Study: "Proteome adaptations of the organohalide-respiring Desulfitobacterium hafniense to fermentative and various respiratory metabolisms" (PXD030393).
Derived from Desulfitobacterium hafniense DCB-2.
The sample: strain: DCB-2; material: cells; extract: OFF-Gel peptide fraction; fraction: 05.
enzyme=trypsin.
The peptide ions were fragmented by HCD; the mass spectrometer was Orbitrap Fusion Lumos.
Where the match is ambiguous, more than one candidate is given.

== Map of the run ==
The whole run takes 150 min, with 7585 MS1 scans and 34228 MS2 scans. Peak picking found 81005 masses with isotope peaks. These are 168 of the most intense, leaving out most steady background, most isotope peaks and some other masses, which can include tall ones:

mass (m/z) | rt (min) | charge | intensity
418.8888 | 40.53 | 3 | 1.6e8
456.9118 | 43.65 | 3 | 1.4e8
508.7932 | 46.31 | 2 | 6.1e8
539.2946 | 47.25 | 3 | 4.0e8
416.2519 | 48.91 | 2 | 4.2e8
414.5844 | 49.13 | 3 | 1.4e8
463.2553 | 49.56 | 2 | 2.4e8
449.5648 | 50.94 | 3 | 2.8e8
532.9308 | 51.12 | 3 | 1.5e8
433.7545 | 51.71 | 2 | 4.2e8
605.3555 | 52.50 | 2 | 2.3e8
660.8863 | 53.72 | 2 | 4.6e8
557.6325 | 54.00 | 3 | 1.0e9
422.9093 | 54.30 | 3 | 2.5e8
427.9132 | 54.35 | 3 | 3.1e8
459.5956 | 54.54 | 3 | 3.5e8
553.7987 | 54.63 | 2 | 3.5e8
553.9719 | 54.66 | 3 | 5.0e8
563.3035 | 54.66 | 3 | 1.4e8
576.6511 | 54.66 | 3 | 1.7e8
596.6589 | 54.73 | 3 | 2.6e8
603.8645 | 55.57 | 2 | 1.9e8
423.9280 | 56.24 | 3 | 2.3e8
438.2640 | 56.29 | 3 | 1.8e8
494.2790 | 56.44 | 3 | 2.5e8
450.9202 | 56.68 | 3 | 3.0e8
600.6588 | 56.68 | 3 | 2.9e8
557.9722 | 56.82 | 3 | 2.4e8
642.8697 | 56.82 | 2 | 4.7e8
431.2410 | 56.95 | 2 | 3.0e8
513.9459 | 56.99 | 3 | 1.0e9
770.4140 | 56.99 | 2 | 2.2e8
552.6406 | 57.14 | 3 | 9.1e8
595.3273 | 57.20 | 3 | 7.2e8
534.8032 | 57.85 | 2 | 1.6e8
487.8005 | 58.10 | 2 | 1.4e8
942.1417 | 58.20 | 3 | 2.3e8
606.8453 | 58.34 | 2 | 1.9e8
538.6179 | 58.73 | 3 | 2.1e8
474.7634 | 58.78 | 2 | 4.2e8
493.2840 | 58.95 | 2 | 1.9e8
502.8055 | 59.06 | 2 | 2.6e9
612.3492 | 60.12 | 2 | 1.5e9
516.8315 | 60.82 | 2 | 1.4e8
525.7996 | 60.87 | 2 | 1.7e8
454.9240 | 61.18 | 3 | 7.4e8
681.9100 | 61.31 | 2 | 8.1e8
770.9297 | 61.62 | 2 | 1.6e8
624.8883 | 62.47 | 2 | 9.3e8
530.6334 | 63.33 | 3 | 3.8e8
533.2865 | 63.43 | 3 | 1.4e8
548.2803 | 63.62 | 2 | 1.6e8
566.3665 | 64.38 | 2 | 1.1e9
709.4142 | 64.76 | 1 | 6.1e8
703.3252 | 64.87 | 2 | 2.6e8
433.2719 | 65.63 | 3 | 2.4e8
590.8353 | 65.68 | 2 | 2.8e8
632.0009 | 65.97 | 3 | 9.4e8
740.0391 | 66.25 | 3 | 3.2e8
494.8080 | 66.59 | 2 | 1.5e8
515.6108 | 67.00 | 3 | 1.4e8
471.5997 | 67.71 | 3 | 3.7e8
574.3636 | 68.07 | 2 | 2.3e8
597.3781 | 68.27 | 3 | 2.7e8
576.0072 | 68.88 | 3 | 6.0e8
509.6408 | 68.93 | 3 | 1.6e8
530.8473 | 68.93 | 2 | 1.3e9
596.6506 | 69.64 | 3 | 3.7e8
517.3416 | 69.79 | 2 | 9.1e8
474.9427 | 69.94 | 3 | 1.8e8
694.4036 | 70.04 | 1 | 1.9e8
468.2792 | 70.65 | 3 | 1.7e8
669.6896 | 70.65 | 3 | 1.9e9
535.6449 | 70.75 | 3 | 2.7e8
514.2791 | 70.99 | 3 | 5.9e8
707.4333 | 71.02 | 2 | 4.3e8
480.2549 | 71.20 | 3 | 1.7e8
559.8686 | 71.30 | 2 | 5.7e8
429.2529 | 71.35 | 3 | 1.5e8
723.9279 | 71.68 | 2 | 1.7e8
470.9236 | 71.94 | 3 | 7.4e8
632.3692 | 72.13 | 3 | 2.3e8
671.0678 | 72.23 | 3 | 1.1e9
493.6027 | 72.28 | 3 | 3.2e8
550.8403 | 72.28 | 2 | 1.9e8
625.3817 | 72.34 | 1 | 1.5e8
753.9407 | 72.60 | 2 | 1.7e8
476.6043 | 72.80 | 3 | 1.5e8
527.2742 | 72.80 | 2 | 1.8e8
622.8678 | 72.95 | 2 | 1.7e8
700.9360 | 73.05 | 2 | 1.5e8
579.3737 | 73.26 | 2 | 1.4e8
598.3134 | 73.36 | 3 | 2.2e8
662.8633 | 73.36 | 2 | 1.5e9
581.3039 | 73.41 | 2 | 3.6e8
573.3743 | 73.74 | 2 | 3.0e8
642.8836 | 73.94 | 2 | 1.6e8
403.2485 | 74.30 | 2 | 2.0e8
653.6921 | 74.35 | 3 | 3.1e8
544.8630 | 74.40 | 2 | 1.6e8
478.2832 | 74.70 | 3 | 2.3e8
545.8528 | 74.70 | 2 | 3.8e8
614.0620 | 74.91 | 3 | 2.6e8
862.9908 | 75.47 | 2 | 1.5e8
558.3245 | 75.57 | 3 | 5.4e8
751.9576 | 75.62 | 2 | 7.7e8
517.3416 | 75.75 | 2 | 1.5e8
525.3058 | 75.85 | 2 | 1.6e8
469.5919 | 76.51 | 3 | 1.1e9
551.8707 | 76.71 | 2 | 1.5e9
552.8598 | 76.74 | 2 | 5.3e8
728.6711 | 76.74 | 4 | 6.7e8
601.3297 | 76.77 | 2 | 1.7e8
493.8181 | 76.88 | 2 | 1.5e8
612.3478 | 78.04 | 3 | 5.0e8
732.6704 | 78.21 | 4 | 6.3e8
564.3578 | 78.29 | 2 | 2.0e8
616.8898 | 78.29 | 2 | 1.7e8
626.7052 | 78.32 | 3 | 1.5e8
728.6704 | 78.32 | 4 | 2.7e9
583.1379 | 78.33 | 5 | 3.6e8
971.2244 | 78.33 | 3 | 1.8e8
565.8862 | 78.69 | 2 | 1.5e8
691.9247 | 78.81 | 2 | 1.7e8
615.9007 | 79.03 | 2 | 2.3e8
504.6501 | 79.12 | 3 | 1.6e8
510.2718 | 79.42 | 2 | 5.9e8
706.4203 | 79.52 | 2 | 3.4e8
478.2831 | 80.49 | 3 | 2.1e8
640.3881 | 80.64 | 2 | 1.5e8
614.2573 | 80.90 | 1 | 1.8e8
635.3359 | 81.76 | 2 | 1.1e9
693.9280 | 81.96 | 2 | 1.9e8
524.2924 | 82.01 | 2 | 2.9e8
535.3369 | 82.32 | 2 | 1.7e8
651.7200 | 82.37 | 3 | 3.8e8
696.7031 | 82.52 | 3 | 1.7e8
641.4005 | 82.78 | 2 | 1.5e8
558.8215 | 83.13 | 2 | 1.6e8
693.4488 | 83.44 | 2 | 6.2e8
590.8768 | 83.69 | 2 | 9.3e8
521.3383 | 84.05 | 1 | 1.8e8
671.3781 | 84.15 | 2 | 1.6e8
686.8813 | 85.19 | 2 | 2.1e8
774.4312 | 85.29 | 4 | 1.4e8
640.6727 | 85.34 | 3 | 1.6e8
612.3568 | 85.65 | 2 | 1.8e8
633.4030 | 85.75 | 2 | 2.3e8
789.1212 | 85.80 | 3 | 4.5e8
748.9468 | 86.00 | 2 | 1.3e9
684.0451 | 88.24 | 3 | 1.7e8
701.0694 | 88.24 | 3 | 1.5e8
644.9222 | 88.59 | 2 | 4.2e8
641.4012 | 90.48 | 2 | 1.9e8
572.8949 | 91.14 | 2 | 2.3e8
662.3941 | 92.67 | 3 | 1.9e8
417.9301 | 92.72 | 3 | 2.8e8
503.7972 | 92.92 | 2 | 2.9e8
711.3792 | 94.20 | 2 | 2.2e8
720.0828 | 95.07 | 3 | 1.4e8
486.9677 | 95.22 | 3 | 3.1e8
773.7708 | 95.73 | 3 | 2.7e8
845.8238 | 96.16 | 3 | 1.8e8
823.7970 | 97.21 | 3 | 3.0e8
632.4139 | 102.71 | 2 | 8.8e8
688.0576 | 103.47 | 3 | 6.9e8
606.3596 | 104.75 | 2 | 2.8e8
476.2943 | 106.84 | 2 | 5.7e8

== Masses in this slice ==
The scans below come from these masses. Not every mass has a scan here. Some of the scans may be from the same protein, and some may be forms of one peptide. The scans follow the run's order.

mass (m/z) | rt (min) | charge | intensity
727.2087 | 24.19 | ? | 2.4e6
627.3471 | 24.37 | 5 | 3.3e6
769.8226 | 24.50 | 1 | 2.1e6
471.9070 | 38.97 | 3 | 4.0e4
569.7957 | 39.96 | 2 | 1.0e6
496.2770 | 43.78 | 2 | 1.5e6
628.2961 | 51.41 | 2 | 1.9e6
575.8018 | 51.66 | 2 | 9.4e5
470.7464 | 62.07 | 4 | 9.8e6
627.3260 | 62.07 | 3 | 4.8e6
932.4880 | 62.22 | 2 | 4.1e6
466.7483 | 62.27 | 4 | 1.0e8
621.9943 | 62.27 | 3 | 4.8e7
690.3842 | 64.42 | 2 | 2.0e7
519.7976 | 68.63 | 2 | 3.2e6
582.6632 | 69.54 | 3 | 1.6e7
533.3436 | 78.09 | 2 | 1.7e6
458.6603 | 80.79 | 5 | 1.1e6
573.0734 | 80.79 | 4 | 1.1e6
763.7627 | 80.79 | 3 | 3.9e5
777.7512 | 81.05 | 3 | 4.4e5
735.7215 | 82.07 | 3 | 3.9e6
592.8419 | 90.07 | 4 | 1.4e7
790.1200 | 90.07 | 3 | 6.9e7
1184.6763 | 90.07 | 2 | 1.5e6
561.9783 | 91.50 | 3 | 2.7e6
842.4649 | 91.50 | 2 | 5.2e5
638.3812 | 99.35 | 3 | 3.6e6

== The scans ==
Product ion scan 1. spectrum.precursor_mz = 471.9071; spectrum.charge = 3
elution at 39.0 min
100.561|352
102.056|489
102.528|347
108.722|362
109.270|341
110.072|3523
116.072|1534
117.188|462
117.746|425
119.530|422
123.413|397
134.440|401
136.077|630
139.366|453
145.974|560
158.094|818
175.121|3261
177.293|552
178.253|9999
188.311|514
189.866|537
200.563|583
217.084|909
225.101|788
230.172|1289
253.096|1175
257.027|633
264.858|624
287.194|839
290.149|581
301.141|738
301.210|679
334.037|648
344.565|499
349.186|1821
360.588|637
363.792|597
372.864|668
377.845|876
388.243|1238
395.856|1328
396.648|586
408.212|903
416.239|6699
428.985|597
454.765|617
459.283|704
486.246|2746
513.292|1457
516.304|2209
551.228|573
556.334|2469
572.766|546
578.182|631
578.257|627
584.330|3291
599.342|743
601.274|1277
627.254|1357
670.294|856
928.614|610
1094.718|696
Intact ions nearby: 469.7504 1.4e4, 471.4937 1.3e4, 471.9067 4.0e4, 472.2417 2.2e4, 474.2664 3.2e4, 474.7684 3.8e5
Likeliest peptide: not identified

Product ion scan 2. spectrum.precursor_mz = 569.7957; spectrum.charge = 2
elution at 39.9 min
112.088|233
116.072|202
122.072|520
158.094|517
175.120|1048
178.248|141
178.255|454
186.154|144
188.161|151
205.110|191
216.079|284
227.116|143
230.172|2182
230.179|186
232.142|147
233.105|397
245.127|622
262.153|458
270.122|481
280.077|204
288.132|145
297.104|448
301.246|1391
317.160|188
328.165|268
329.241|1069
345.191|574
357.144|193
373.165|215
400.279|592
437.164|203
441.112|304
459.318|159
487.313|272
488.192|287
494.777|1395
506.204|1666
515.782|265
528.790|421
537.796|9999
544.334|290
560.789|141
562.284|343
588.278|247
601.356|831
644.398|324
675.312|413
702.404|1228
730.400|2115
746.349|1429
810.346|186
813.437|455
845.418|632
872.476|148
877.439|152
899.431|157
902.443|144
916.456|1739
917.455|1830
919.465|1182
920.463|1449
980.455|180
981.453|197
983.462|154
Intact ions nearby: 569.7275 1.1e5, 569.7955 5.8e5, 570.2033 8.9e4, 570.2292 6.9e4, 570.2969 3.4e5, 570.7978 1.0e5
Likeliest peptide: (tmt)-VASGGEM(ox)SR
Match confidence: 99%
Explained peaks:
* 112.088 = imm. R-NH3
* 158.094 = y1-NH3+
* 175.120 = y1+
* 230.172 = tag ion
* 245.127 = y2-NH3+
* 262.153 = y2+
* 301.246 = a1+
* 329.241 = b1+
* 345.191 = y3-CH4SO+
* 400.279 = b2+
* 459.318 = a3+
* 487.313 = b3+
* 537.796 = precursor-CH4SO++
* 544.334 = b4+
* 560.789 = precursor-H2O++
* 588.278 = y6-CH4SO+
* 601.356 = b5+
* 675.312 = y7-CH4SO+
* 702.404 = a6+
* 730.400 = b6+
* 746.349 = y8-CH4SO+
* 810.346 = y8+
* 813.437 = b7-CH4SO+
* 877.439 = b7+

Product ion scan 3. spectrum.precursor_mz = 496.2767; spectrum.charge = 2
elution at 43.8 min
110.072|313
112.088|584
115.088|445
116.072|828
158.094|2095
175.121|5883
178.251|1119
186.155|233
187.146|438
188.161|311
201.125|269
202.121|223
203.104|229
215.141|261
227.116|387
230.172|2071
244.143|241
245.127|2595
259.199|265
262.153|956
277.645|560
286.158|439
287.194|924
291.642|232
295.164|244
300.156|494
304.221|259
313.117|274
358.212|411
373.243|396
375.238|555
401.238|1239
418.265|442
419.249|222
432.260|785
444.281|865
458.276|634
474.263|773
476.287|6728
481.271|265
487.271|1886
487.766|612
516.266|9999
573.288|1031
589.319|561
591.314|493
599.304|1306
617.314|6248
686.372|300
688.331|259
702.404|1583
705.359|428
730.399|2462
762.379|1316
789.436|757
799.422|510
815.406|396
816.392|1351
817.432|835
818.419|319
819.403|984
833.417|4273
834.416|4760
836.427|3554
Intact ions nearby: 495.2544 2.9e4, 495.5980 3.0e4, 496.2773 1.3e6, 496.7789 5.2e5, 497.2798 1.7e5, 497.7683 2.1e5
Likeliest peptide: (tmt)-GNDTLSR
Match confidence: 99%
Explained peaks:
* 112.088 = imm. R-NH3
* 158.094 = y1-NH3+
* 175.121 = y1+
* 187.146 = int TL-CO
* 201.125 = int LS
* 215.141 = int TL
* 230.172 = tag ion
* 244.143 = y2-H2O+
* 245.127 = y2-NH3+
* 259.199 = a1+
* 262.153 = y2+
* 287.194 = b1+
* 358.212 = y3-NH3+
* 373.243 = a2+
* 375.238 = y3+
* 401.238 = b2+
* 458.276 = y4-H2O+
* 476.287 = y4+
* 487.271 = precursor-H2O++
* 487.766 = precursor-NH3++
* 516.266 = b3+
* 589.319 = a4+
* 591.314 = y5+
* 599.304 = b4-H2O+
* 617.314 = b4+
* 688.331 = y6-NH3+
* 702.404 = a5+
* 705.359 = y6+
* 730.399 = b5+
* 789.436 = a6+
* 799.422 = b6-H2O+
* 817.432 = b6+

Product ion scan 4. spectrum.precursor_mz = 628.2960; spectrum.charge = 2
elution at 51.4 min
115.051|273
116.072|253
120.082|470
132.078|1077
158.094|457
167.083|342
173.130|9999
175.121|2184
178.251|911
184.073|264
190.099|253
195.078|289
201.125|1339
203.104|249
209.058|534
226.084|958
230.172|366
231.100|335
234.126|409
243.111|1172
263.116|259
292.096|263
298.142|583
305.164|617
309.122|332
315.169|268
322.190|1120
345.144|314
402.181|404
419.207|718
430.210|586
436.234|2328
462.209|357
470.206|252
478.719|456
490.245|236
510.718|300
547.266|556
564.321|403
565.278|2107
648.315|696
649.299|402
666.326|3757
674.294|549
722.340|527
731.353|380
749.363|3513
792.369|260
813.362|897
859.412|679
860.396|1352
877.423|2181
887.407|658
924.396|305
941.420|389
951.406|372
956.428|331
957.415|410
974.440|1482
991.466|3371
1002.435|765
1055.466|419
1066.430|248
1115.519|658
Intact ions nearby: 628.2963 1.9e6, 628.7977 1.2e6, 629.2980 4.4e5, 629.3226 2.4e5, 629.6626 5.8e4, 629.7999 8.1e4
Likeliest peptide: SLNQM(ox)TENFR
Match confidence: 99%
Explained peaks:
* 120.082 = imm. F
* 158.094 = y1-NH3+
* 173.130 = a2+
* 175.121 = y1+
* 201.125 = b2+
* 203.104 = int TE-CO
* 231.100 = int TE
* 243.111 = int NQ
* 298.142 = b3-NH3+
* 305.164 = y2-NH3+
* 315.169 = b3+
* 322.190 = y2+
* 345.144 = int TEN
* 419.207 = y3-NH3+
* 436.234 = y3+
* 462.209 = y7-H2O++
* 547.266 = y4-H2O+
* 565.278 = y4+
* 648.315 = y5-H2O+
* 649.299 = y5-NH3+
* 666.326 = y5+
* 749.363 = y6-CH4SO+
* 813.362 = y6+
* 877.423 = y7-CH4SO+
* 924.396 = y7-NH3+
* 941.420 = y7+
* 991.466 = y8-CH4SO+
* 1055.466 = y8+

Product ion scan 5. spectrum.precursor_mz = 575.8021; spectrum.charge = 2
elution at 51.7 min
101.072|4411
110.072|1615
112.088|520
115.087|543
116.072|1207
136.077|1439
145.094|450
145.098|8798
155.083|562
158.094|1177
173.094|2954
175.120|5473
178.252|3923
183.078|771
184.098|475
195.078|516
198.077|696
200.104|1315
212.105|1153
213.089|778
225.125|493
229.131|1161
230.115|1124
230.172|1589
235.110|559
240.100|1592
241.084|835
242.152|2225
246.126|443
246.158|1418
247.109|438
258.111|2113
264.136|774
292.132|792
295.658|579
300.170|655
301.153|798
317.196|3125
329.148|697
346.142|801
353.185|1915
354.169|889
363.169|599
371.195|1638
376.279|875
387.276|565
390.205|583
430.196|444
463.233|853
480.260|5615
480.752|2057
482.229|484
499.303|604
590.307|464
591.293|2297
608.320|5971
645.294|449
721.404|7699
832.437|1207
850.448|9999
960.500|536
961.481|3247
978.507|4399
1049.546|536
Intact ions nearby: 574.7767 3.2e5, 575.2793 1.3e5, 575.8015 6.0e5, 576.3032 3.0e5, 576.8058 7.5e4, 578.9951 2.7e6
Likeliest peptide: TAQELQYAAR
Match confidence: 99%
Explained peaks:
* 101.072 = imm. Q
* 112.088 = imm. R-NH3
* 136.077 = imm. Y
* 145.098 = a2+
* 155.083 = b2-H2O+
* 158.094 = y1-NH3+
* 173.094 = b2+
* 175.120 = y1+
* 200.104 = int AQ
* 229.131 = y2-NH3+
* 230.115 = int QE-CO
* 235.110 = int YA
* 240.100 = int QE-H2O
* 242.152 = int LQ
* 246.158 = y2+
* 258.111 = int QE
* 264.136 = int QY-CO
* 292.132 = int QY
* 300.170 = y3-NH3+
* 301.153 = b3+
* 317.196 = y3+
* 329.148 = int AQE
* 353.185 = int QEL-H2O
* 363.169 = int QYA
* 371.195 = int QEL
* 430.196 = b4+
* 463.233 = y4-NH3+
* 480.260 = y4+
* 480.752 = y8-H2O++
* 591.293 = y5-NH3+
* 608.320 = y5+
* 721.404 = y6+
* 832.437 = y7-H2O+
* 850.448 = y7+
* 960.500 = y8-H2O+
* 961.481 = y8-NH3+
* 978.507 = y8+
* 1049.546 = y9+

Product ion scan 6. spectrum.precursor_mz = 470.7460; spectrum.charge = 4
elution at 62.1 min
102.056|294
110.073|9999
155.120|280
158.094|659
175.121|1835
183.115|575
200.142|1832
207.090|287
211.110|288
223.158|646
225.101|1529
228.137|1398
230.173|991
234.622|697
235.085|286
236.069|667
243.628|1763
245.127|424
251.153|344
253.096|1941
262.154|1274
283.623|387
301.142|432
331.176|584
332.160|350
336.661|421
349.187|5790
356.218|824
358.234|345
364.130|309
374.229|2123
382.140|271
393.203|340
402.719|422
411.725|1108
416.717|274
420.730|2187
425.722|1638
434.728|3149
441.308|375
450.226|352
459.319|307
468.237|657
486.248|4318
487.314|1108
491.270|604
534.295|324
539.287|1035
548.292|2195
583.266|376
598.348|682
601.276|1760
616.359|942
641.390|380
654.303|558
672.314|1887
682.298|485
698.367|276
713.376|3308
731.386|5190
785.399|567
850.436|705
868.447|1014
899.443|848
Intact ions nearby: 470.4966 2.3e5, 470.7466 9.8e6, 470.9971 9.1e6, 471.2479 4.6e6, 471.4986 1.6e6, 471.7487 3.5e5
Likeliest peptide: unassigned

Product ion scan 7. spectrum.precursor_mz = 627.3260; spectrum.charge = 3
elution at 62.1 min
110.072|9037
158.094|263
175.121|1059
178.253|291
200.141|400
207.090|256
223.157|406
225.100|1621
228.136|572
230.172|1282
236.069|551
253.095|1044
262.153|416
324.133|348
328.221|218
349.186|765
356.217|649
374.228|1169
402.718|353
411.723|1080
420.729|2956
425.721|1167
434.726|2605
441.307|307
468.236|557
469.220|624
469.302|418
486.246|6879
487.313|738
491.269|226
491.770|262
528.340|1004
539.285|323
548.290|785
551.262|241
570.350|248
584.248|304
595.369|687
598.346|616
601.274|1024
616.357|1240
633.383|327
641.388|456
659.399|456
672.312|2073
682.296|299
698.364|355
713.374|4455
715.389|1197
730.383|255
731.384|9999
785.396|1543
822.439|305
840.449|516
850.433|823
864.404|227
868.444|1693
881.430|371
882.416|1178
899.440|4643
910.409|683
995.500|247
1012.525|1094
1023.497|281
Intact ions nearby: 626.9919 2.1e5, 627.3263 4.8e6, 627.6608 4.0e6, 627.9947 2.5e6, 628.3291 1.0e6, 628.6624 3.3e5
Likeliest peptide: unassigned

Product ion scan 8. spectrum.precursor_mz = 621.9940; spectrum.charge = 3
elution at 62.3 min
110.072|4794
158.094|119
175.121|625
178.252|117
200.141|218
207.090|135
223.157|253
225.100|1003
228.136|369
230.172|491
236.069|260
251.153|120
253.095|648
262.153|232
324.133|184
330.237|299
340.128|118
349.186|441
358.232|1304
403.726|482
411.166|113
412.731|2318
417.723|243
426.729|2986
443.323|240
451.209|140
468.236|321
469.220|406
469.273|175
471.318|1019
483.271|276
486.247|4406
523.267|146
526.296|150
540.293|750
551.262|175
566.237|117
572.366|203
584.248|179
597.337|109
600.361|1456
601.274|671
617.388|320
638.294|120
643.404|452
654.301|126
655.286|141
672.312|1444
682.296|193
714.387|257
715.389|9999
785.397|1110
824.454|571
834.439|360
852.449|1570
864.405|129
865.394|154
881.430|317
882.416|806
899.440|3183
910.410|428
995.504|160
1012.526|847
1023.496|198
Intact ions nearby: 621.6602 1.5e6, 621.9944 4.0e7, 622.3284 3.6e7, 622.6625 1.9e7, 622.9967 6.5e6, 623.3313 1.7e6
Likeliest peptide: (tmt)-QIEDHINLADHSSR
Match confidence: 99%
Explained peaks:
* 110.072 = imm. H
* 158.094 = y1-NH3+
* 175.121 = y1+
* 200.141 = int IN-CO
* 207.090 = int HS-H2O
* 223.157 = int HI-CO
* 225.100 = int HS
* 228.136 = int IN
* 230.172 = tag ion
* 251.153 = int HI
* 253.095 = int DH
* 262.153 = y2+
* 324.133 = int ADH
* 330.237 = a1+
* 340.128 = int DHS
* 349.186 = y3+
* 358.232 = b1+
* 411.166 = int ADHS
* 417.723 = b5-H2O++
* 426.729 = b5++
* 443.323 = a2+
* 468.236 = y4-H2O+
* 469.220 = y4-NH3+
* 471.318 = b2+
* 483.271 = b6++
* 486.247 = y4+
* 540.293 = b7++
* 572.366 = a3+
* 584.248 = y5-NH3+
* 600.361 = b3+
* 601.274 = y5+
* 654.301 = y6-H2O+
* 655.286 = y6-NH3+
* 672.312 = y6+
* 715.389 = b4+
* 785.397 = y7+
* 824.454 = a5+
* 834.439 = b5-H2O+
* 852.449 = b5+
* 881.430 = y8-H2O+
* 882.416 = y8-NH3+
* 899.440 = y8+
* 995.504 = y9-NH3+
* 1012.526 = y9+

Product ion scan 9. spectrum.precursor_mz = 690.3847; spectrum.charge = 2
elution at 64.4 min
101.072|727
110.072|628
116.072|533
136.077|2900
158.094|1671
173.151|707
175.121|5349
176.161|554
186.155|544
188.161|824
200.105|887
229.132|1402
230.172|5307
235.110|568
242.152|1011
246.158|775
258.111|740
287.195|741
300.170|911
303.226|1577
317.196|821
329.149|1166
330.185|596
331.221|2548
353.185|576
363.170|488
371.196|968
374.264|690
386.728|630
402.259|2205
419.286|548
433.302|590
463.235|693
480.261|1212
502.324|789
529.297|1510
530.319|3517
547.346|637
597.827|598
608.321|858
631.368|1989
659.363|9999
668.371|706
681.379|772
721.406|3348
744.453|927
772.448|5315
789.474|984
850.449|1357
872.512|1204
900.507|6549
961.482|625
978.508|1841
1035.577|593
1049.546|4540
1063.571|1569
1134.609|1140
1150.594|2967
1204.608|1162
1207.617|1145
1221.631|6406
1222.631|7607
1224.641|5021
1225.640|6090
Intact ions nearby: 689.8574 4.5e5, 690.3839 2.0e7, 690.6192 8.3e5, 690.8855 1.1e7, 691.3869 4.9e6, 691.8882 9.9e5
Relative to scan 5, this peptide measures about 229.17 Da heavier. The peaks in common include scan 5's y2+, y3+, y4+, y5+, y6+, y7+, y8+ and y9+. Shifted by that mass: that scan's b2+ to 402.259, b3+ to 530.319, b4+ to 659.363.
Likeliest peptide: (tmt)-TAQELQYAAR
Match confidence: 99%
Explained peaks:
* 101.072 = imm. Q
* 136.077 = imm. Y
* 158.094 = y1-NH3+
* 175.121 = y1+
* 200.105 = int AQ
* 229.132 = y2-NH3+
* 230.172 = tag ion
* 235.110 = int YA
* 242.152 = int LQ
* 246.158 = y2+
* 258.111 = int QE
* 300.170 = y3-NH3+
* 303.226 = a1+
* 317.196 = y3+
* 329.149 = int AQE
* 331.221 = b1+
* 353.185 = int QEL-H2O
* 363.170 = int QYA
* 371.196 = int QEL
* 374.264 = a2+
* 402.259 = b2+
* 463.235 = y4-NH3+
* 480.261 = y4+
* 502.324 = a3+
* 530.319 = b3+
* 608.321 = y5+
* 631.368 = a4+
* 659.363 = b4+
* 681.379 = precursor-H2O++
* 721.406 = y6+
* 744.453 = a5+
* 772.448 = b5+
* 850.449 = y7+
* 872.512 = a6+
* 900.507 = b6+
* 961.482 = y8-NH3+
* 978.508 = y8+
* 1035.577 = a7+
* 1049.546 = y9+
* 1063.571 = b7+
* 1134.609 = b8+

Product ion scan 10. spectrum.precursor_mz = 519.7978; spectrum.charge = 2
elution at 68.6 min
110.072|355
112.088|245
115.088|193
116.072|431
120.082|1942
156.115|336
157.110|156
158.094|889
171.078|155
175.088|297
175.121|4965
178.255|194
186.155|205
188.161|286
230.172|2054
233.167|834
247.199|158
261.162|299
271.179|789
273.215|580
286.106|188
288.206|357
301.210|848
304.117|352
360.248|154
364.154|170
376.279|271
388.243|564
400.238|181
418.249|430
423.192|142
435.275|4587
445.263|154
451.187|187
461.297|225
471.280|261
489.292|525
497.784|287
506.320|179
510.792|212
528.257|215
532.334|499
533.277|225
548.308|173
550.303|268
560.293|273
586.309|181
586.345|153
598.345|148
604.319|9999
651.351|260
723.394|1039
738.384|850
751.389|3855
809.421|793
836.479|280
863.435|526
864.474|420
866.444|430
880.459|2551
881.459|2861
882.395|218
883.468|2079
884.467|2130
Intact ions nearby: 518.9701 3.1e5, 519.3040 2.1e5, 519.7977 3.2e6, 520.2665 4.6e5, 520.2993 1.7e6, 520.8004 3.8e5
Likeliest peptide: (tmt)-ASTDFIR
Match confidence: 99%
Explained peaks:
* 112.088 = imm. R-NH3
* 120.082 = imm. F
* 157.110 = y1-H2O+
* 158.094 = y1-NH3+
* 175.121 = y1+
* 230.172 = tag ion
* 233.167 = int FI-CO
* 261.162 = int FI
* 271.179 = y2-NH3+
* 273.215 = a1+
* 286.106 = int STD-H2O
* 288.206 = y2+
* 301.210 = b1+
* 304.117 = int STD
* 360.248 = a2+
* 364.154 = int TDF
* 388.243 = b2+
* 418.249 = y3-NH3+
* 435.275 = y3+
* 451.187 = int STDF
* 461.297 = a3+
* 471.280 = b3-H2O+
* 489.292 = b3+
* 510.792 = precursor-H2O++
* 533.277 = y4-NH3+
* 550.303 = y4+
* 586.309 = b4-H2O+
* 604.319 = b4+
* 651.351 = y5+
* 723.394 = a5+
* 738.384 = y6+
* 751.389 = b5+
* 836.479 = a6+
* 864.474 = b6+

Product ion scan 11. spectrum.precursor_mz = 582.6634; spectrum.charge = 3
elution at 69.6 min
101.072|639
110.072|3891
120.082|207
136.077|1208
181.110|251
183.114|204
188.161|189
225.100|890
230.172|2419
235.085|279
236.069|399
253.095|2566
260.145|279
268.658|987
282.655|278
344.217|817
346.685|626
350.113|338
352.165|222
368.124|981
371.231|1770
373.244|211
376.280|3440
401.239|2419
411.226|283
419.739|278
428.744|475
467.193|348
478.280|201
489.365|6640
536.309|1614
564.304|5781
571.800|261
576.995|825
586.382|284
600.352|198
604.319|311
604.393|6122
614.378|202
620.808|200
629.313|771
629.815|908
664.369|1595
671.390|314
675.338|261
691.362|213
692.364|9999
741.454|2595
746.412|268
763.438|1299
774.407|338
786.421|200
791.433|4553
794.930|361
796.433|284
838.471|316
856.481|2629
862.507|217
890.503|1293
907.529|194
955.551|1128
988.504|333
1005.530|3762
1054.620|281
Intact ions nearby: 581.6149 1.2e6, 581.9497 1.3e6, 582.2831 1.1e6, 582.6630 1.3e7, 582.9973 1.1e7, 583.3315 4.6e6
Likeliest peptide: (tmt)-NGYQVVDHDLK(tmt)
Match confidence: 99%
Explained peaks:
* 101.072 = imm. Q
* 110.072 = imm. H
* 136.077 = imm. Y
* 225.100 = int DH-CO
* 230.172 = tag ion
* 253.095 = int DH
* 344.217 = b1+
* 352.165 = int VDH
* 368.124 = int DHD
* 371.231 = y4++
* 373.244 = a2+
* 376.280 = y1+
* 401.239 = b2+
* 419.739 = y5-H2O++
* 428.744 = y5++
* 467.193 = int VDHD
* 478.280 = y6++
* 489.365 = y2+
* 536.309 = a3+
* 564.304 = b3+
* 571.800 = b8++
* 586.382 = y3-H2O+
* 604.393 = y3+
* 629.313 = b9++
* 629.815 = b9++ iso1
* 664.369 = y9-H2O++
* 675.338 = b4-NH3+
* 692.364 = b4+
* 741.454 = y4+
* 763.438 = a5+
* 774.407 = b5-NH3+
* 791.433 = b5+
* 838.471 = y5-H2O+
* 856.481 = y5+
* 862.507 = a6+
* 890.503 = b6+
* 955.551 = y6+
* 988.504 = b7-NH3+
* 1005.530 = b7+
* 1054.620 = y7+

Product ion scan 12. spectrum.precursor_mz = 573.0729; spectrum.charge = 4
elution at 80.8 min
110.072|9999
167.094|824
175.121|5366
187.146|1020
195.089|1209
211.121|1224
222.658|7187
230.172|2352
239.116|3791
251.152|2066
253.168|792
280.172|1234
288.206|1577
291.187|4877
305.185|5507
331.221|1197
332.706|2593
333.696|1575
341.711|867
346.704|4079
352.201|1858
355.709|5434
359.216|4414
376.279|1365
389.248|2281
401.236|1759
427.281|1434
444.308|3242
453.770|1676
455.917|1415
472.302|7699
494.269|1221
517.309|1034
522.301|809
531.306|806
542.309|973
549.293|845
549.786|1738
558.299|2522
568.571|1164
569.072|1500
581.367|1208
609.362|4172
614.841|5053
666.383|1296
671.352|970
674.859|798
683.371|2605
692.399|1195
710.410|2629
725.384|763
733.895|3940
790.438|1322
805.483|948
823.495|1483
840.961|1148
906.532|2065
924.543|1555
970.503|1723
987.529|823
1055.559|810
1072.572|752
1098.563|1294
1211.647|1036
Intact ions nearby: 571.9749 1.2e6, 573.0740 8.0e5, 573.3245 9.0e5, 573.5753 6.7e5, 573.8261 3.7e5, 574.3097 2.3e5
Likeliest peptide: (tmt)-ELHTITHLQGELEDLRR
Match confidence: 99%
Explained peaks:
* 110.072 = imm. H
* 175.121 = y1+
* 211.121 = int HT-CO
* 222.658 = y3++
* 230.172 = tag ion
* 239.116 = int HT
* 251.152 = int LH
* 280.172 = y4++
* 305.185 = b3++
* 331.221 = y2+
* 346.704 = b4-H2O++
* 352.201 = int LHT
* 355.709 = b4++
* 359.216 = b1+
* 401.236 = y6++
* 427.281 = y3-NH3+
* 444.308 = y3+
* 453.770 = b6-H2O++
* 455.917 = y11+++
* 472.302 = b2+
* 494.269 = y8++
* 522.301 = b7-H2O++
* 531.306 = b7++
* 542.309 = y4-NH3+
* 549.293 = y9-H2O++
* 549.786 = y9-NH3++
* 558.299 = y9++
* 568.571 = precursor-H2O++++
* 581.367 = a3+
* 609.362 = b3+
* 614.841 = y10++
* 671.352 = y5-NH3+
* 674.859 = y11-NH3++
* 683.371 = y11++
* 692.399 = b4-H2O+
* 710.410 = b4+
* 725.384 = y12-NH3++
* 733.895 = y12++
* 790.438 = y13++
* 805.483 = b5-H2O+
* 823.495 = b5+
* 840.961 = y14++
* 906.532 = b6-H2O+
* 924.543 = b6+
* 970.503 = y8-NH3+
* 987.529 = y8+
* 1098.563 = y9-NH3+
* 1211.647 = y10-NH3+

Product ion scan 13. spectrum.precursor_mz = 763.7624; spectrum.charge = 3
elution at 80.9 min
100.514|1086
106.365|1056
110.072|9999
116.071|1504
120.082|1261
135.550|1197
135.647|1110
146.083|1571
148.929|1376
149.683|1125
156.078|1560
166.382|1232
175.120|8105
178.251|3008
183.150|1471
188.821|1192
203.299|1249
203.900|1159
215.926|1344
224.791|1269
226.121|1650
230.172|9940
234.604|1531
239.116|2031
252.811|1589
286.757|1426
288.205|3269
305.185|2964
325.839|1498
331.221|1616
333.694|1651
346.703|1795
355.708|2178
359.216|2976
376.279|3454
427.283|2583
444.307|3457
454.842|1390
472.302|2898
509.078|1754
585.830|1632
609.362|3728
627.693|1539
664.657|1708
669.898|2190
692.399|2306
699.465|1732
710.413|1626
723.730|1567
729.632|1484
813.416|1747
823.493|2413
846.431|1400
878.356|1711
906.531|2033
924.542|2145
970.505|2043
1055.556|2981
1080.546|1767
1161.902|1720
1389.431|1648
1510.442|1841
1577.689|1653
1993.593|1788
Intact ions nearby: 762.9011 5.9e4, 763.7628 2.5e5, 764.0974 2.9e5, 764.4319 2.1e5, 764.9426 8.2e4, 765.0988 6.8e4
Same neutral mass as scan 12, in a different charge state and at about the same time. The peaks in common include scan 12's b3++, b4+, b4++, b5+, b6+, y1+, y2+ and y3+.
Likeliest peptide: (tmt)-ELHTITHLQGELEDLRR
Match confidence: 99%
Explained peaks:
* 110.072 = imm. H
* 175.120 = y1+
* 230.172 = tag ion
* 305.185 = b3++
* 331.221 = y2+
* 346.703 = b4-H2O++
* 355.708 = b4++
* 359.216 = b1+
* 427.283 = y3-NH3+
* 444.307 = y3+
* 472.302 = b2+
* 609.362 = b3+
* 692.399 = b4-H2O+
* 710.413 = b4+
* 823.493 = b5+
* 906.531 = b6-H2O+
* 924.542 = b6+
* 970.505 = y8-NH3+

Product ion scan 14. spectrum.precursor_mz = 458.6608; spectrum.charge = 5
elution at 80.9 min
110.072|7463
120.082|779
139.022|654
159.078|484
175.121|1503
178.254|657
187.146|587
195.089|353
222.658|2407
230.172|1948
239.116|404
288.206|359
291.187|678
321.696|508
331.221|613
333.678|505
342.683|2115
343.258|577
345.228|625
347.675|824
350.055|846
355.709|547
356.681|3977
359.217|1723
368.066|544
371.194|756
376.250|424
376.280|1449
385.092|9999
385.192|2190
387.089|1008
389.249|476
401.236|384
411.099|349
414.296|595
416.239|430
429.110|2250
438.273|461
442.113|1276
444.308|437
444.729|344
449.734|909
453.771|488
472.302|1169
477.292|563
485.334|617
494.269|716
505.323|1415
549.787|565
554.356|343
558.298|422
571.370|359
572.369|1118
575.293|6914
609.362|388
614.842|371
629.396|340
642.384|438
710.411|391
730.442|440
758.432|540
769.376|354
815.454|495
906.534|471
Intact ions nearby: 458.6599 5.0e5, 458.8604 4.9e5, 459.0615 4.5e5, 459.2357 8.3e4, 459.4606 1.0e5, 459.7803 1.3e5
The same neutral mass as scan 13, in a different charge state and at about the same time. Recurring here: that scan's b1+, b2+, b3+, b4+, b4++, y1+, y2+ and y3+.
Likeliest peptide: (tmt)-ELHTITHLQGELEDLRR
Match confidence: 99%
Explained peaks:
* 110.072 = imm. H
* 175.121 = y1+
* 222.658 = y3++
* 230.172 = tag ion
* 331.221 = y2+
* 355.709 = b4++
* 359.217 = b1+
* 401.236 = y6++
* 444.308 = y3+
* 453.771 = b6-H2O++
* 472.302 = b2+
* 494.269 = y8++
* 549.787 = y9-NH3++
* 558.298 = y9++
* 609.362 = b3+
* 614.842 = y10++
* 710.411 = b4+
* 906.534 = b6-H2O+

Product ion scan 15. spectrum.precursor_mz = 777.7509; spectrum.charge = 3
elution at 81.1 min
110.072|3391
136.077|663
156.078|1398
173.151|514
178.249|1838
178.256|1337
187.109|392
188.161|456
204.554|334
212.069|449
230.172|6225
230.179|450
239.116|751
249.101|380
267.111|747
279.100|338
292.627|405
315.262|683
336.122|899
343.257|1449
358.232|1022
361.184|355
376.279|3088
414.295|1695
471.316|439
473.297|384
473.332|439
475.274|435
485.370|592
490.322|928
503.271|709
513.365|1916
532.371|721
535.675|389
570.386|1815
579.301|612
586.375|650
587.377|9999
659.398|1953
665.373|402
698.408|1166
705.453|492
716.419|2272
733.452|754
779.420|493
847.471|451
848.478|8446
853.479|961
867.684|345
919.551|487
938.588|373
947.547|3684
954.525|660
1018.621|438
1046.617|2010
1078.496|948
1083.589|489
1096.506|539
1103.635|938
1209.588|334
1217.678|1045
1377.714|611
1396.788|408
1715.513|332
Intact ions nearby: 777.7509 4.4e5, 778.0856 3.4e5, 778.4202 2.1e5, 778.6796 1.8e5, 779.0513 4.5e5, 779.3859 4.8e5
Likeliest peptide: (tmt)-LAVGYDVVGNC(cam)THEPNK(tmt)
Match confidence: 99%
Explained peaks:
* 110.072 = imm. H
* 136.077 = imm. Y
* 230.172 = tag ion
* 239.116 = int TH
* 249.101 = int HE-H2O
* 267.111 = int HE
* 279.100 = int YD
* 315.262 = a1+
* 336.122 = int GYD
* 343.257 = b1+
* 376.279 = y1+
* 414.295 = b2+
* 473.297 = y2-NH3+
* 485.370 = a3+
* 490.322 = y2+
* 513.365 = b3+
* 570.386 = b4+
* 587.377 = y3+
* 698.408 = y4-H2O+
* 705.453 = a5+
* 716.419 = y4+
* 733.452 = b5+
* 848.478 = b6+
* 853.479 = y5+
* 919.551 = a7+
* 947.547 = b7+
* 954.525 = y6+
* 1018.621 = a8+
* 1046.617 = b8+
* 1103.635 = b9+
* 1217.678 = b10+
* 1377.714 = b11+

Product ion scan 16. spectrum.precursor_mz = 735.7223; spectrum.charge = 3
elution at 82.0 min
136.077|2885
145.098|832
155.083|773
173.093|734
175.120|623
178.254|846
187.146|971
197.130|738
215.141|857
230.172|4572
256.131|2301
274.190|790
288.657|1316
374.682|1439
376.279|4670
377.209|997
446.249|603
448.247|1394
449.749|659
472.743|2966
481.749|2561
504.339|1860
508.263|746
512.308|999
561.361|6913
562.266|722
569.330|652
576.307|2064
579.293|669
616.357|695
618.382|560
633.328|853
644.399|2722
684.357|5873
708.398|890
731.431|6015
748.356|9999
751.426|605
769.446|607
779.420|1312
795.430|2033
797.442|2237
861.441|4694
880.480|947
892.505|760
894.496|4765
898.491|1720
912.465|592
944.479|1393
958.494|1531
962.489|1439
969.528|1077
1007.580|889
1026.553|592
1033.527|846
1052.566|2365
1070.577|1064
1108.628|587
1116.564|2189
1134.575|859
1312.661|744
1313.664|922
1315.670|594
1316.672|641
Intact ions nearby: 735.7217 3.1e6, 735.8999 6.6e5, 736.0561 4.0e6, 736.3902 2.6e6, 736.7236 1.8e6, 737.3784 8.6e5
Likeliest peptide: (tmt)-M(ox)AQGDLTATLYSM(ox)GQK(tmt)
Match confidence: 99%
Explained peaks:
* 136.077 = imm. Y
* 145.098 = int TA-CO
* 155.083 = int TA-H2O
* 173.093 = int TA
* 187.146 = int LT-CO
* 197.130 = int LT-H2O
* 215.141 = int LT
* 230.172 = tag ion
* 376.279 = y1+
* 377.209 = b1+
* 448.247 = b2+
* 504.339 = y2+
* 512.308 = b3-CH4SO+
* 561.361 = y3+
* 569.330 = b4-CH4SO+
* 576.307 = b3+
* 633.328 = b4+
* 644.399 = y4-CH4SO+
* 684.357 = b5-CH4SO+
* 708.398 = y4+
* 731.431 = y5-CH4SO+
* 748.356 = b5+
* 795.430 = y5+
* 797.442 = b6-CH4SO+
* 861.441 = b6+
* 894.496 = y6-CH4SO+
* 898.491 = b7-CH4SO+
* 944.479 = b7-H2O+
* 958.494 = y6+
* 962.489 = b7+
* 969.528 = b8-CH4SO+
* 1007.580 = y7-CH4SO+
* 1033.527 = b8+
* 1070.577 = b9-CH4SO+
* 1108.628 = y8-CH4SO+
* 1116.564 = b9-H2O+
* 1134.575 = b9+

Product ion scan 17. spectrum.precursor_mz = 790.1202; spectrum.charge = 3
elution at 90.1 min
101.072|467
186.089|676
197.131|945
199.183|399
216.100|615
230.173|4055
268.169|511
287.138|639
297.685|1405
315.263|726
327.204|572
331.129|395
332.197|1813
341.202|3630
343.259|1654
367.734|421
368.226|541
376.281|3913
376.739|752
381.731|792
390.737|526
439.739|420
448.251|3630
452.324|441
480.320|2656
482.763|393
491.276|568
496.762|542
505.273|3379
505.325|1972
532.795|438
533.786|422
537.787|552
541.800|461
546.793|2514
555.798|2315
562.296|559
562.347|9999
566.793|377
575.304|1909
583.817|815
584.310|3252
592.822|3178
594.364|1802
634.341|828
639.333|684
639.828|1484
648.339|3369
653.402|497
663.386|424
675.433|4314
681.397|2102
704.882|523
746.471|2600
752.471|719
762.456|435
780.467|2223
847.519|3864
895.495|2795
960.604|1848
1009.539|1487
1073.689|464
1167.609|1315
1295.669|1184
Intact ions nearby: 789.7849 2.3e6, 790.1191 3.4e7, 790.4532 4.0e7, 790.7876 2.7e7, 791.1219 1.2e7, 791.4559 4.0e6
Likeliest peptide: (tmt)-IHNSVDNTGQIITALGEK(tmt)
Match confidence: 99%
Explained peaks:
* 101.072 = imm. Q
* 186.089 = int GQ
* 216.100 = int NT
* 230.173 = tag ion
* 287.138 = int TGQ
* 297.685 = b3++
* 315.263 = a1+
* 331.129 = int DNT
* 332.197 = b4-H2O++
* 341.202 = b4++
* 343.259 = b1+
* 376.281 = y1+
* 381.731 = b5-H2O++
* 390.737 = b5++
* 439.739 = b6-NH3++
* 448.251 = b6++
* 452.324 = a2+
* 480.320 = b2+
* 496.762 = b7-NH3++
* 505.273 = b7++
* 505.325 = y2+
* 546.793 = b8-H2O++
* 555.798 = b8++
* 562.347 = y3+
* 575.304 = b9-H2O++
* 584.310 = b9++
* 594.364 = b3+
* 639.333 = b10-H2O++
* 639.828 = b10-NH3++
* 648.339 = b10++
* 653.402 = a4+
* 663.386 = b4-H2O+
* 675.433 = y4+
* 681.397 = b4+
* 704.882 = b11++
* 746.471 = y5+
* 752.471 = a5+
* 762.456 = b5-H2O+
* 780.467 = b5+
* 847.519 = y6+
* 895.495 = b6+
* 960.604 = y7+
* 1009.539 = b7+
* 1073.689 = y8+
* 1167.609 = b9+
* 1295.669 = b10+

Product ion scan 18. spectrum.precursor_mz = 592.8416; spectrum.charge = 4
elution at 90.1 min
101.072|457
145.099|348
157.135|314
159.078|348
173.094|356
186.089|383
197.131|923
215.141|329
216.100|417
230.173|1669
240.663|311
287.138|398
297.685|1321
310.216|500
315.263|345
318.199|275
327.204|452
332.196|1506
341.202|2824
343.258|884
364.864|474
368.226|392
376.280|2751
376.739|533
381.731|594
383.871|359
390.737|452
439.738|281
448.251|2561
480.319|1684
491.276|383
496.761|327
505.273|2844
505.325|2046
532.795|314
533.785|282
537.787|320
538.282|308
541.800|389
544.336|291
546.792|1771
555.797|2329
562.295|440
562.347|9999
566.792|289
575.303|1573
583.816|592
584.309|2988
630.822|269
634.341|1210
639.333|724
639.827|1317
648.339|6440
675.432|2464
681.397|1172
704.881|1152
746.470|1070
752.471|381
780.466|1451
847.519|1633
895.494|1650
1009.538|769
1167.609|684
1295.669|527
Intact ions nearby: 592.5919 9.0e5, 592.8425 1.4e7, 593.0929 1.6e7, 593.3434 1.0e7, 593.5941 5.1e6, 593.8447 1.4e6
Same neutral mass as scan 17, at another charge and at about the same time. Shared peaks include that scan's b10++, b11++, y1+, y2+, y3+, y4+, y5+ and y6+.
Likeliest peptide: (tmt)-IHNSVDNTGQIITALGEK(tmt)
Match confidence: 99%
Explained peaks:
* 101.072 = imm. Q
* 145.099 = int TA-CO
* 159.078 = int TG
* 173.094 = int TA
* 186.089 = int GQ
* 197.131 = int IT-H2O
* 215.141 = int IT
* 216.100 = int NT
* 230.173 = tag ion
* 240.663 = b2++
* 287.138 = int TGQ
* 297.685 = b3++
* 315.263 = a1+
* 332.196 = b4-H2O++
* 341.202 = b4++
* 343.258 = b1+
* 376.280 = y1+
* 381.731 = b5-H2O++
* 390.737 = b5++
* 439.738 = b6-NH3++
* 448.251 = b6++
* 480.319 = b2+
* 496.761 = b7-NH3++
* 505.273 = b7++
* 505.325 = y2+
* 544.336 = y3-H2O+
* 546.792 = b8-H2O++
* 555.797 = b8++
* 562.347 = y3+
* 575.303 = b9-H2O++
* 584.309 = b9++
* 639.333 = b10-H2O++
* 639.827 = b10-NH3++
* 648.339 = b10++
* 675.432 = y4+
* 681.397 = b4+
* 704.881 = b11++
* 746.470 = y5+
* 752.471 = a5+
* 780.466 = b5+
* 847.519 = y6+
* 895.494 = b6+
* 1009.538 = b7+
* 1167.609 = b9+
* 1295.669 = b10+

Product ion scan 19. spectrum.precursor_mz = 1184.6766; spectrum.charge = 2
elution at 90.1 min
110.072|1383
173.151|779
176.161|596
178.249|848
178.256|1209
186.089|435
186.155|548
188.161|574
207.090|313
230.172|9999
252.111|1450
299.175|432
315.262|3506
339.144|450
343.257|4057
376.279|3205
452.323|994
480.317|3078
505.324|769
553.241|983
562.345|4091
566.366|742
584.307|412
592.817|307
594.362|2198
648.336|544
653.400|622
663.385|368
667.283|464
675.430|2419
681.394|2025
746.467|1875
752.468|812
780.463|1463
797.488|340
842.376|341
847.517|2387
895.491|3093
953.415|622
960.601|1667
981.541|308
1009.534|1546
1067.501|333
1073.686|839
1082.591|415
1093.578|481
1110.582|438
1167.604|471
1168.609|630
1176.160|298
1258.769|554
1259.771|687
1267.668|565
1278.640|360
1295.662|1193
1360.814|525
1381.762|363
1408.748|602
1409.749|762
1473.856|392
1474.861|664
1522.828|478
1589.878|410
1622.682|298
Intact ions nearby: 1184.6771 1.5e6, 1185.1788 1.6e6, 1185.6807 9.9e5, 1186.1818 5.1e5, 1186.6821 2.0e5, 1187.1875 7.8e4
The same neutral mass as scan 17, at another charge and at about the same time. Recurring here: scan 17's y1+, y2+, y3+, y4+, y5+, y6+, y7+ and y8+.
Likeliest peptide: (tmt)-IHNSVDNTGQIITALGEK(tmt)
Match confidence: 99%
Explained peaks:
* 110.072 = imm. H
* 186.089 = int GQ
* 230.172 = tag ion
* 252.111 = int HN
* 299.175 = int GQI
* 315.262 = a1+
* 339.144 = int HNS
* 343.257 = b1+
* 376.279 = y1+
* 452.323 = a2+
* 480.317 = b2+
* 505.324 = y2+
* 562.345 = y3+
* 566.366 = a3+
* 584.307 = b9++
* 594.362 = b3+
* 648.336 = b10++
* 653.400 = a4+
* 663.385 = b4-H2O+
* 675.430 = y4+
* 681.394 = b4+
* 746.467 = y5+
* 752.468 = a5+
* 780.463 = b5+
* 847.517 = y6+
* 895.491 = b6+
* 960.601 = y7+
* 981.541 = a7+
* 1009.534 = b7+
* 1073.686 = y8+
* 1082.591 = a8+
* 1110.582 = b8+
* 1167.604 = b9+
* 1168.609 = b9+ iso1
* 1176.160 = precursor-NH3++
* 1258.769 = y10+
* 1259.771 = y10+ iso1
* 1267.668 = a10+
* 1278.640 = b10-NH3+
* 1295.662 = b10+
* 1408.748 = b11+
* 1409.749 = b11+ iso1
* 1473.856 = y12+
* 1474.861 = y12+ iso1

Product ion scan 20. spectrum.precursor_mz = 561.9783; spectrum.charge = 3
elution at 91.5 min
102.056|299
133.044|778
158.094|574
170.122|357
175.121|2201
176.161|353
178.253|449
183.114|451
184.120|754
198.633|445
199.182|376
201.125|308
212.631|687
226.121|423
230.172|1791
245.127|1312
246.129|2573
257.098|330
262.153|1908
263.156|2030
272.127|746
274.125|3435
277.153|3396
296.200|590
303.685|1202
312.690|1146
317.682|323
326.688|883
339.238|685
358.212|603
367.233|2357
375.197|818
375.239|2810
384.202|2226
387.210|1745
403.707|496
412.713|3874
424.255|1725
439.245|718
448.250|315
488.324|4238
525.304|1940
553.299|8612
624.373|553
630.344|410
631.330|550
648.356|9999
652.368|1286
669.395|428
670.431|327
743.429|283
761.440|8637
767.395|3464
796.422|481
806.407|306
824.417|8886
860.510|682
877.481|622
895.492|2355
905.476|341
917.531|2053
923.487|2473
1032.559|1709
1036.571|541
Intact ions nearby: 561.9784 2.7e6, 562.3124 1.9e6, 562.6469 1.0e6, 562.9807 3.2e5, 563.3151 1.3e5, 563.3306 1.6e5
Likeliest peptide: (tmt)-HGEVDGVLC(cam)LISR
Match confidence: 99%
Explained peaks:
* 102.056 = imm. E
* 133.044 = imm. C(cam)
* 158.094 = y1-NH3+
* 175.121 = y1+
* 183.114 = int IS-H2O
* 184.120 = b1++
* 201.125 = int IS
* 212.631 = b2++
* 230.172 = tag ion
* 245.127 = y2-NH3+
* 246.129 = int LC(cam)-CO
* 262.153 = y2+
* 272.127 = int VDG
* 274.125 = int LC(cam)
* 277.153 = b3++
* 317.682 = b4-H2O++
* 326.688 = b4++
* 339.238 = a1+
* 358.212 = y3-NH3+
* 367.233 = b1+
* 375.197 = b5-H2O++
* 375.239 = y3+
* 384.202 = b5++
* 387.210 = int LC(cam)L
* 403.707 = b6-H2O++
* 412.713 = b6++
* 424.255 = b2+
* 488.324 = y4+
* 525.304 = a3+
* 553.299 = b3+
* 624.373 = a4+
* 630.344 = y5-H2O+
* 631.330 = y5-NH3+
* 648.356 = y5+
* 652.368 = b4+
* 743.429 = y6-H2O+
* 761.440 = y6+
* 767.395 = b5+
* 796.422 = a6+
* 806.407 = b6-H2O+
* 824.417 = b6+
* 860.510 = y7+
* 895.492 = a7+
* 905.476 = b7-H2O+
* 917.531 = y8+
* 923.487 = b7+
* 1032.559 = y9+
* 1036.571 = b8+

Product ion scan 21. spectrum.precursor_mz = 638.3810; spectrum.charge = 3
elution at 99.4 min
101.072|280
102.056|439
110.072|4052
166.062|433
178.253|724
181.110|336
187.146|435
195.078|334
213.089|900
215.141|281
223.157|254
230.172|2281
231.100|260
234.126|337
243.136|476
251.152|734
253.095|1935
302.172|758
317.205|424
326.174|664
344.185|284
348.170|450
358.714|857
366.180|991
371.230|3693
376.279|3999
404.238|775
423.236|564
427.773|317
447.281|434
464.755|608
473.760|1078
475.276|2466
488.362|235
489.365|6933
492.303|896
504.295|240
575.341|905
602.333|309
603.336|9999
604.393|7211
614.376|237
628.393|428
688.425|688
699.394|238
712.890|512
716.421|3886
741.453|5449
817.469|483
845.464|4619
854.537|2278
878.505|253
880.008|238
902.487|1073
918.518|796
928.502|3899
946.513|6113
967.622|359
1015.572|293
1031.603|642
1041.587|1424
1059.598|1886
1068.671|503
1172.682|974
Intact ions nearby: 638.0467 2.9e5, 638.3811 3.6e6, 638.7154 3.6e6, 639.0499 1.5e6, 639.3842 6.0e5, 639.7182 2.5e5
Likeliest peptide: (tmt)-SSAQIETIIHDIK(tmt)
Match confidence: 99%
Explained peaks:
* 101.072 = imm. Q
* 102.056 = imm. E
* 110.072 = imm. H
* 187.146 = int TI-CO
* 213.089 = int ET-H2O
* 215.141 = int TI
* 223.157 = int IH-CO
* 230.172 = tag ion
* 231.100 = int ET
* 243.136 = int IE
* 251.152 = int IH
* 253.095 = int HD
* 317.205 = b1+
* 326.174 = int IET-H2O
* 344.185 = int IET
* 366.180 = int IHD
* 371.230 = y4++
* 376.279 = y1+
* 404.238 = b2+
* 427.773 = y5++
* 447.281 = a3+
* 475.276 = b3+
* 489.365 = y2+
* 575.341 = a4+
* 603.336 = b4+
* 604.393 = y3+
* 688.425 = a5+
* 699.394 = b5-NH3+
* 712.890 = b11++
* 716.421 = b5+
* 741.453 = y4+
* 817.469 = a6+
* 845.464 = b6+
* 854.537 = y5+
* 918.518 = a7+
* 928.502 = b7-H2O+
* 946.513 = b7+
* 967.622 = y6+
* 1031.603 = a8+
* 1041.587 = b8-H2O+
* 1059.598 = b8+
* 1068.671 = y7+
* 1172.682 = b9+

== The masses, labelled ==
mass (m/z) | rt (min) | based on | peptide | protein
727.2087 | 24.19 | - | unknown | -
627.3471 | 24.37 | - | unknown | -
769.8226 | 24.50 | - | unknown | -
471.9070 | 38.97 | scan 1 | unknown | -
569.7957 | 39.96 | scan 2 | (tmt)-VASGGEM(ox)SR | DNA repair protein RecN (B8FQ40)
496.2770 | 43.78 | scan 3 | (tmt)-GNDTLSR | nusB
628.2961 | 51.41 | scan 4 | SLNQM(ox)TENFR | Methyl-accepting chemotaxis sensory transducer (B8FVG5)
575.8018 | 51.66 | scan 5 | TAQELQYAAR | Methyl-accepting chemotaxis sensory transducer (B8FVG5)
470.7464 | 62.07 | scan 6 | unknown | -
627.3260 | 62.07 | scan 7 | unknown | -
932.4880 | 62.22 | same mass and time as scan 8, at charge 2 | (tmt)-QIEDHINLADHSSR | Methyl-accepting chemotaxis sensory transducer (B8FVG5)
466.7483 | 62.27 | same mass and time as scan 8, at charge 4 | (tmt)-QIEDHINLADHSSR | Methyl-accepting chemotaxis sensory transducer (B8FVG5)
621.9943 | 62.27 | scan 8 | (tmt)-QIEDHINLADHSSR | Methyl-accepting chemotaxis sensory transducer (B8FVG5)
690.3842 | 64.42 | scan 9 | (tmt)-TAQELQYAAR | Methyl-accepting chemotaxis sensory transducer (B8FVG5)
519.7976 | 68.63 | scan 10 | (tmt)-ASTDFIR | DNA repair protein RecN (B8FQ40)
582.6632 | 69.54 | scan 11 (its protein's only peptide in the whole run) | (tmt)-NGYQVVDHDLK(tmt) | Ferric uptake regulator, Fur family (B8FYT2) (rests on one peptide)
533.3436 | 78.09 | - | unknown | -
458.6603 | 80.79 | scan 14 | (tmt)-ELHTITHLQGELEDLRR | DNA repair protein RecN (B8FQ40)
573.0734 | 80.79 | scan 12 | (tmt)-ELHTITHLQGELEDLRR | DNA repair protein RecN (B8FQ40)
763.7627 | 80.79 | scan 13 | (tmt)-ELHTITHLQGELEDLRR | DNA repair protein RecN (B8FQ40)
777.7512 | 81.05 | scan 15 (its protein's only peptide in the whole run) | (tmt)-LAVGYDVVGNC(cam)THEPNK(tmt) | Radical SAM domain protein (B8FR51) (rests on one peptide)
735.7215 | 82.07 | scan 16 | (tmt)-M(ox)AQGDLTATLYSM(ox)GQK(tmt) | Methyl-accepting chemotaxis sensory transducer (B8FVG5)
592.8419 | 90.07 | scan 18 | (tmt)-IHNSVDNTGQIITALGEK(tmt) | Methyl-accepting chemotaxis sensory transducer (B8FVG5)
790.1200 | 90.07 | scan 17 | (tmt)-IHNSVDNTGQIITALGEK(tmt) | Methyl-accepting chemotaxis sensory transducer (B8FVG5)
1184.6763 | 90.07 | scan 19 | (tmt)-IHNSVDNTGQIITALGEK(tmt) | Methyl-accepting chemotaxis sensory transducer (B8FVG5)
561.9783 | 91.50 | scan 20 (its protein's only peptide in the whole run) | (tmt)-HGEVDGVLC(cam)LISR | gcvT (rests on one peptide)
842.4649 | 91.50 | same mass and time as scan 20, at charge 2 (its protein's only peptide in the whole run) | (tmt)-HGEVDGVLC(cam)LISR | gcvT (rests on one peptide)
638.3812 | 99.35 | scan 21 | (tmt)-SSAQIETIIHDIK(tmt) | Methyl-accepting chemotaxis sensory transducer (B8FVG5)

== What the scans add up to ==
- Scans 2, 10, 12, 13 and 14: 3 peptides of DNA repair protein RecN (Dhaf_3483, B8FQ40). These scans cover residues 50-56, 334-350 and 431-439 of its 555 residues.
- Scans 4, 5, 8, 9, 16, 17, 18, 19 and 21: 6 peptides of Methyl-accepting chemotaxis sensory transducer (Dhaf_4362, B8FVG5). These scans cover residues 102-117, 126-135, 203-216, 239-256, 312-324 and 431-440 of its 445 residues.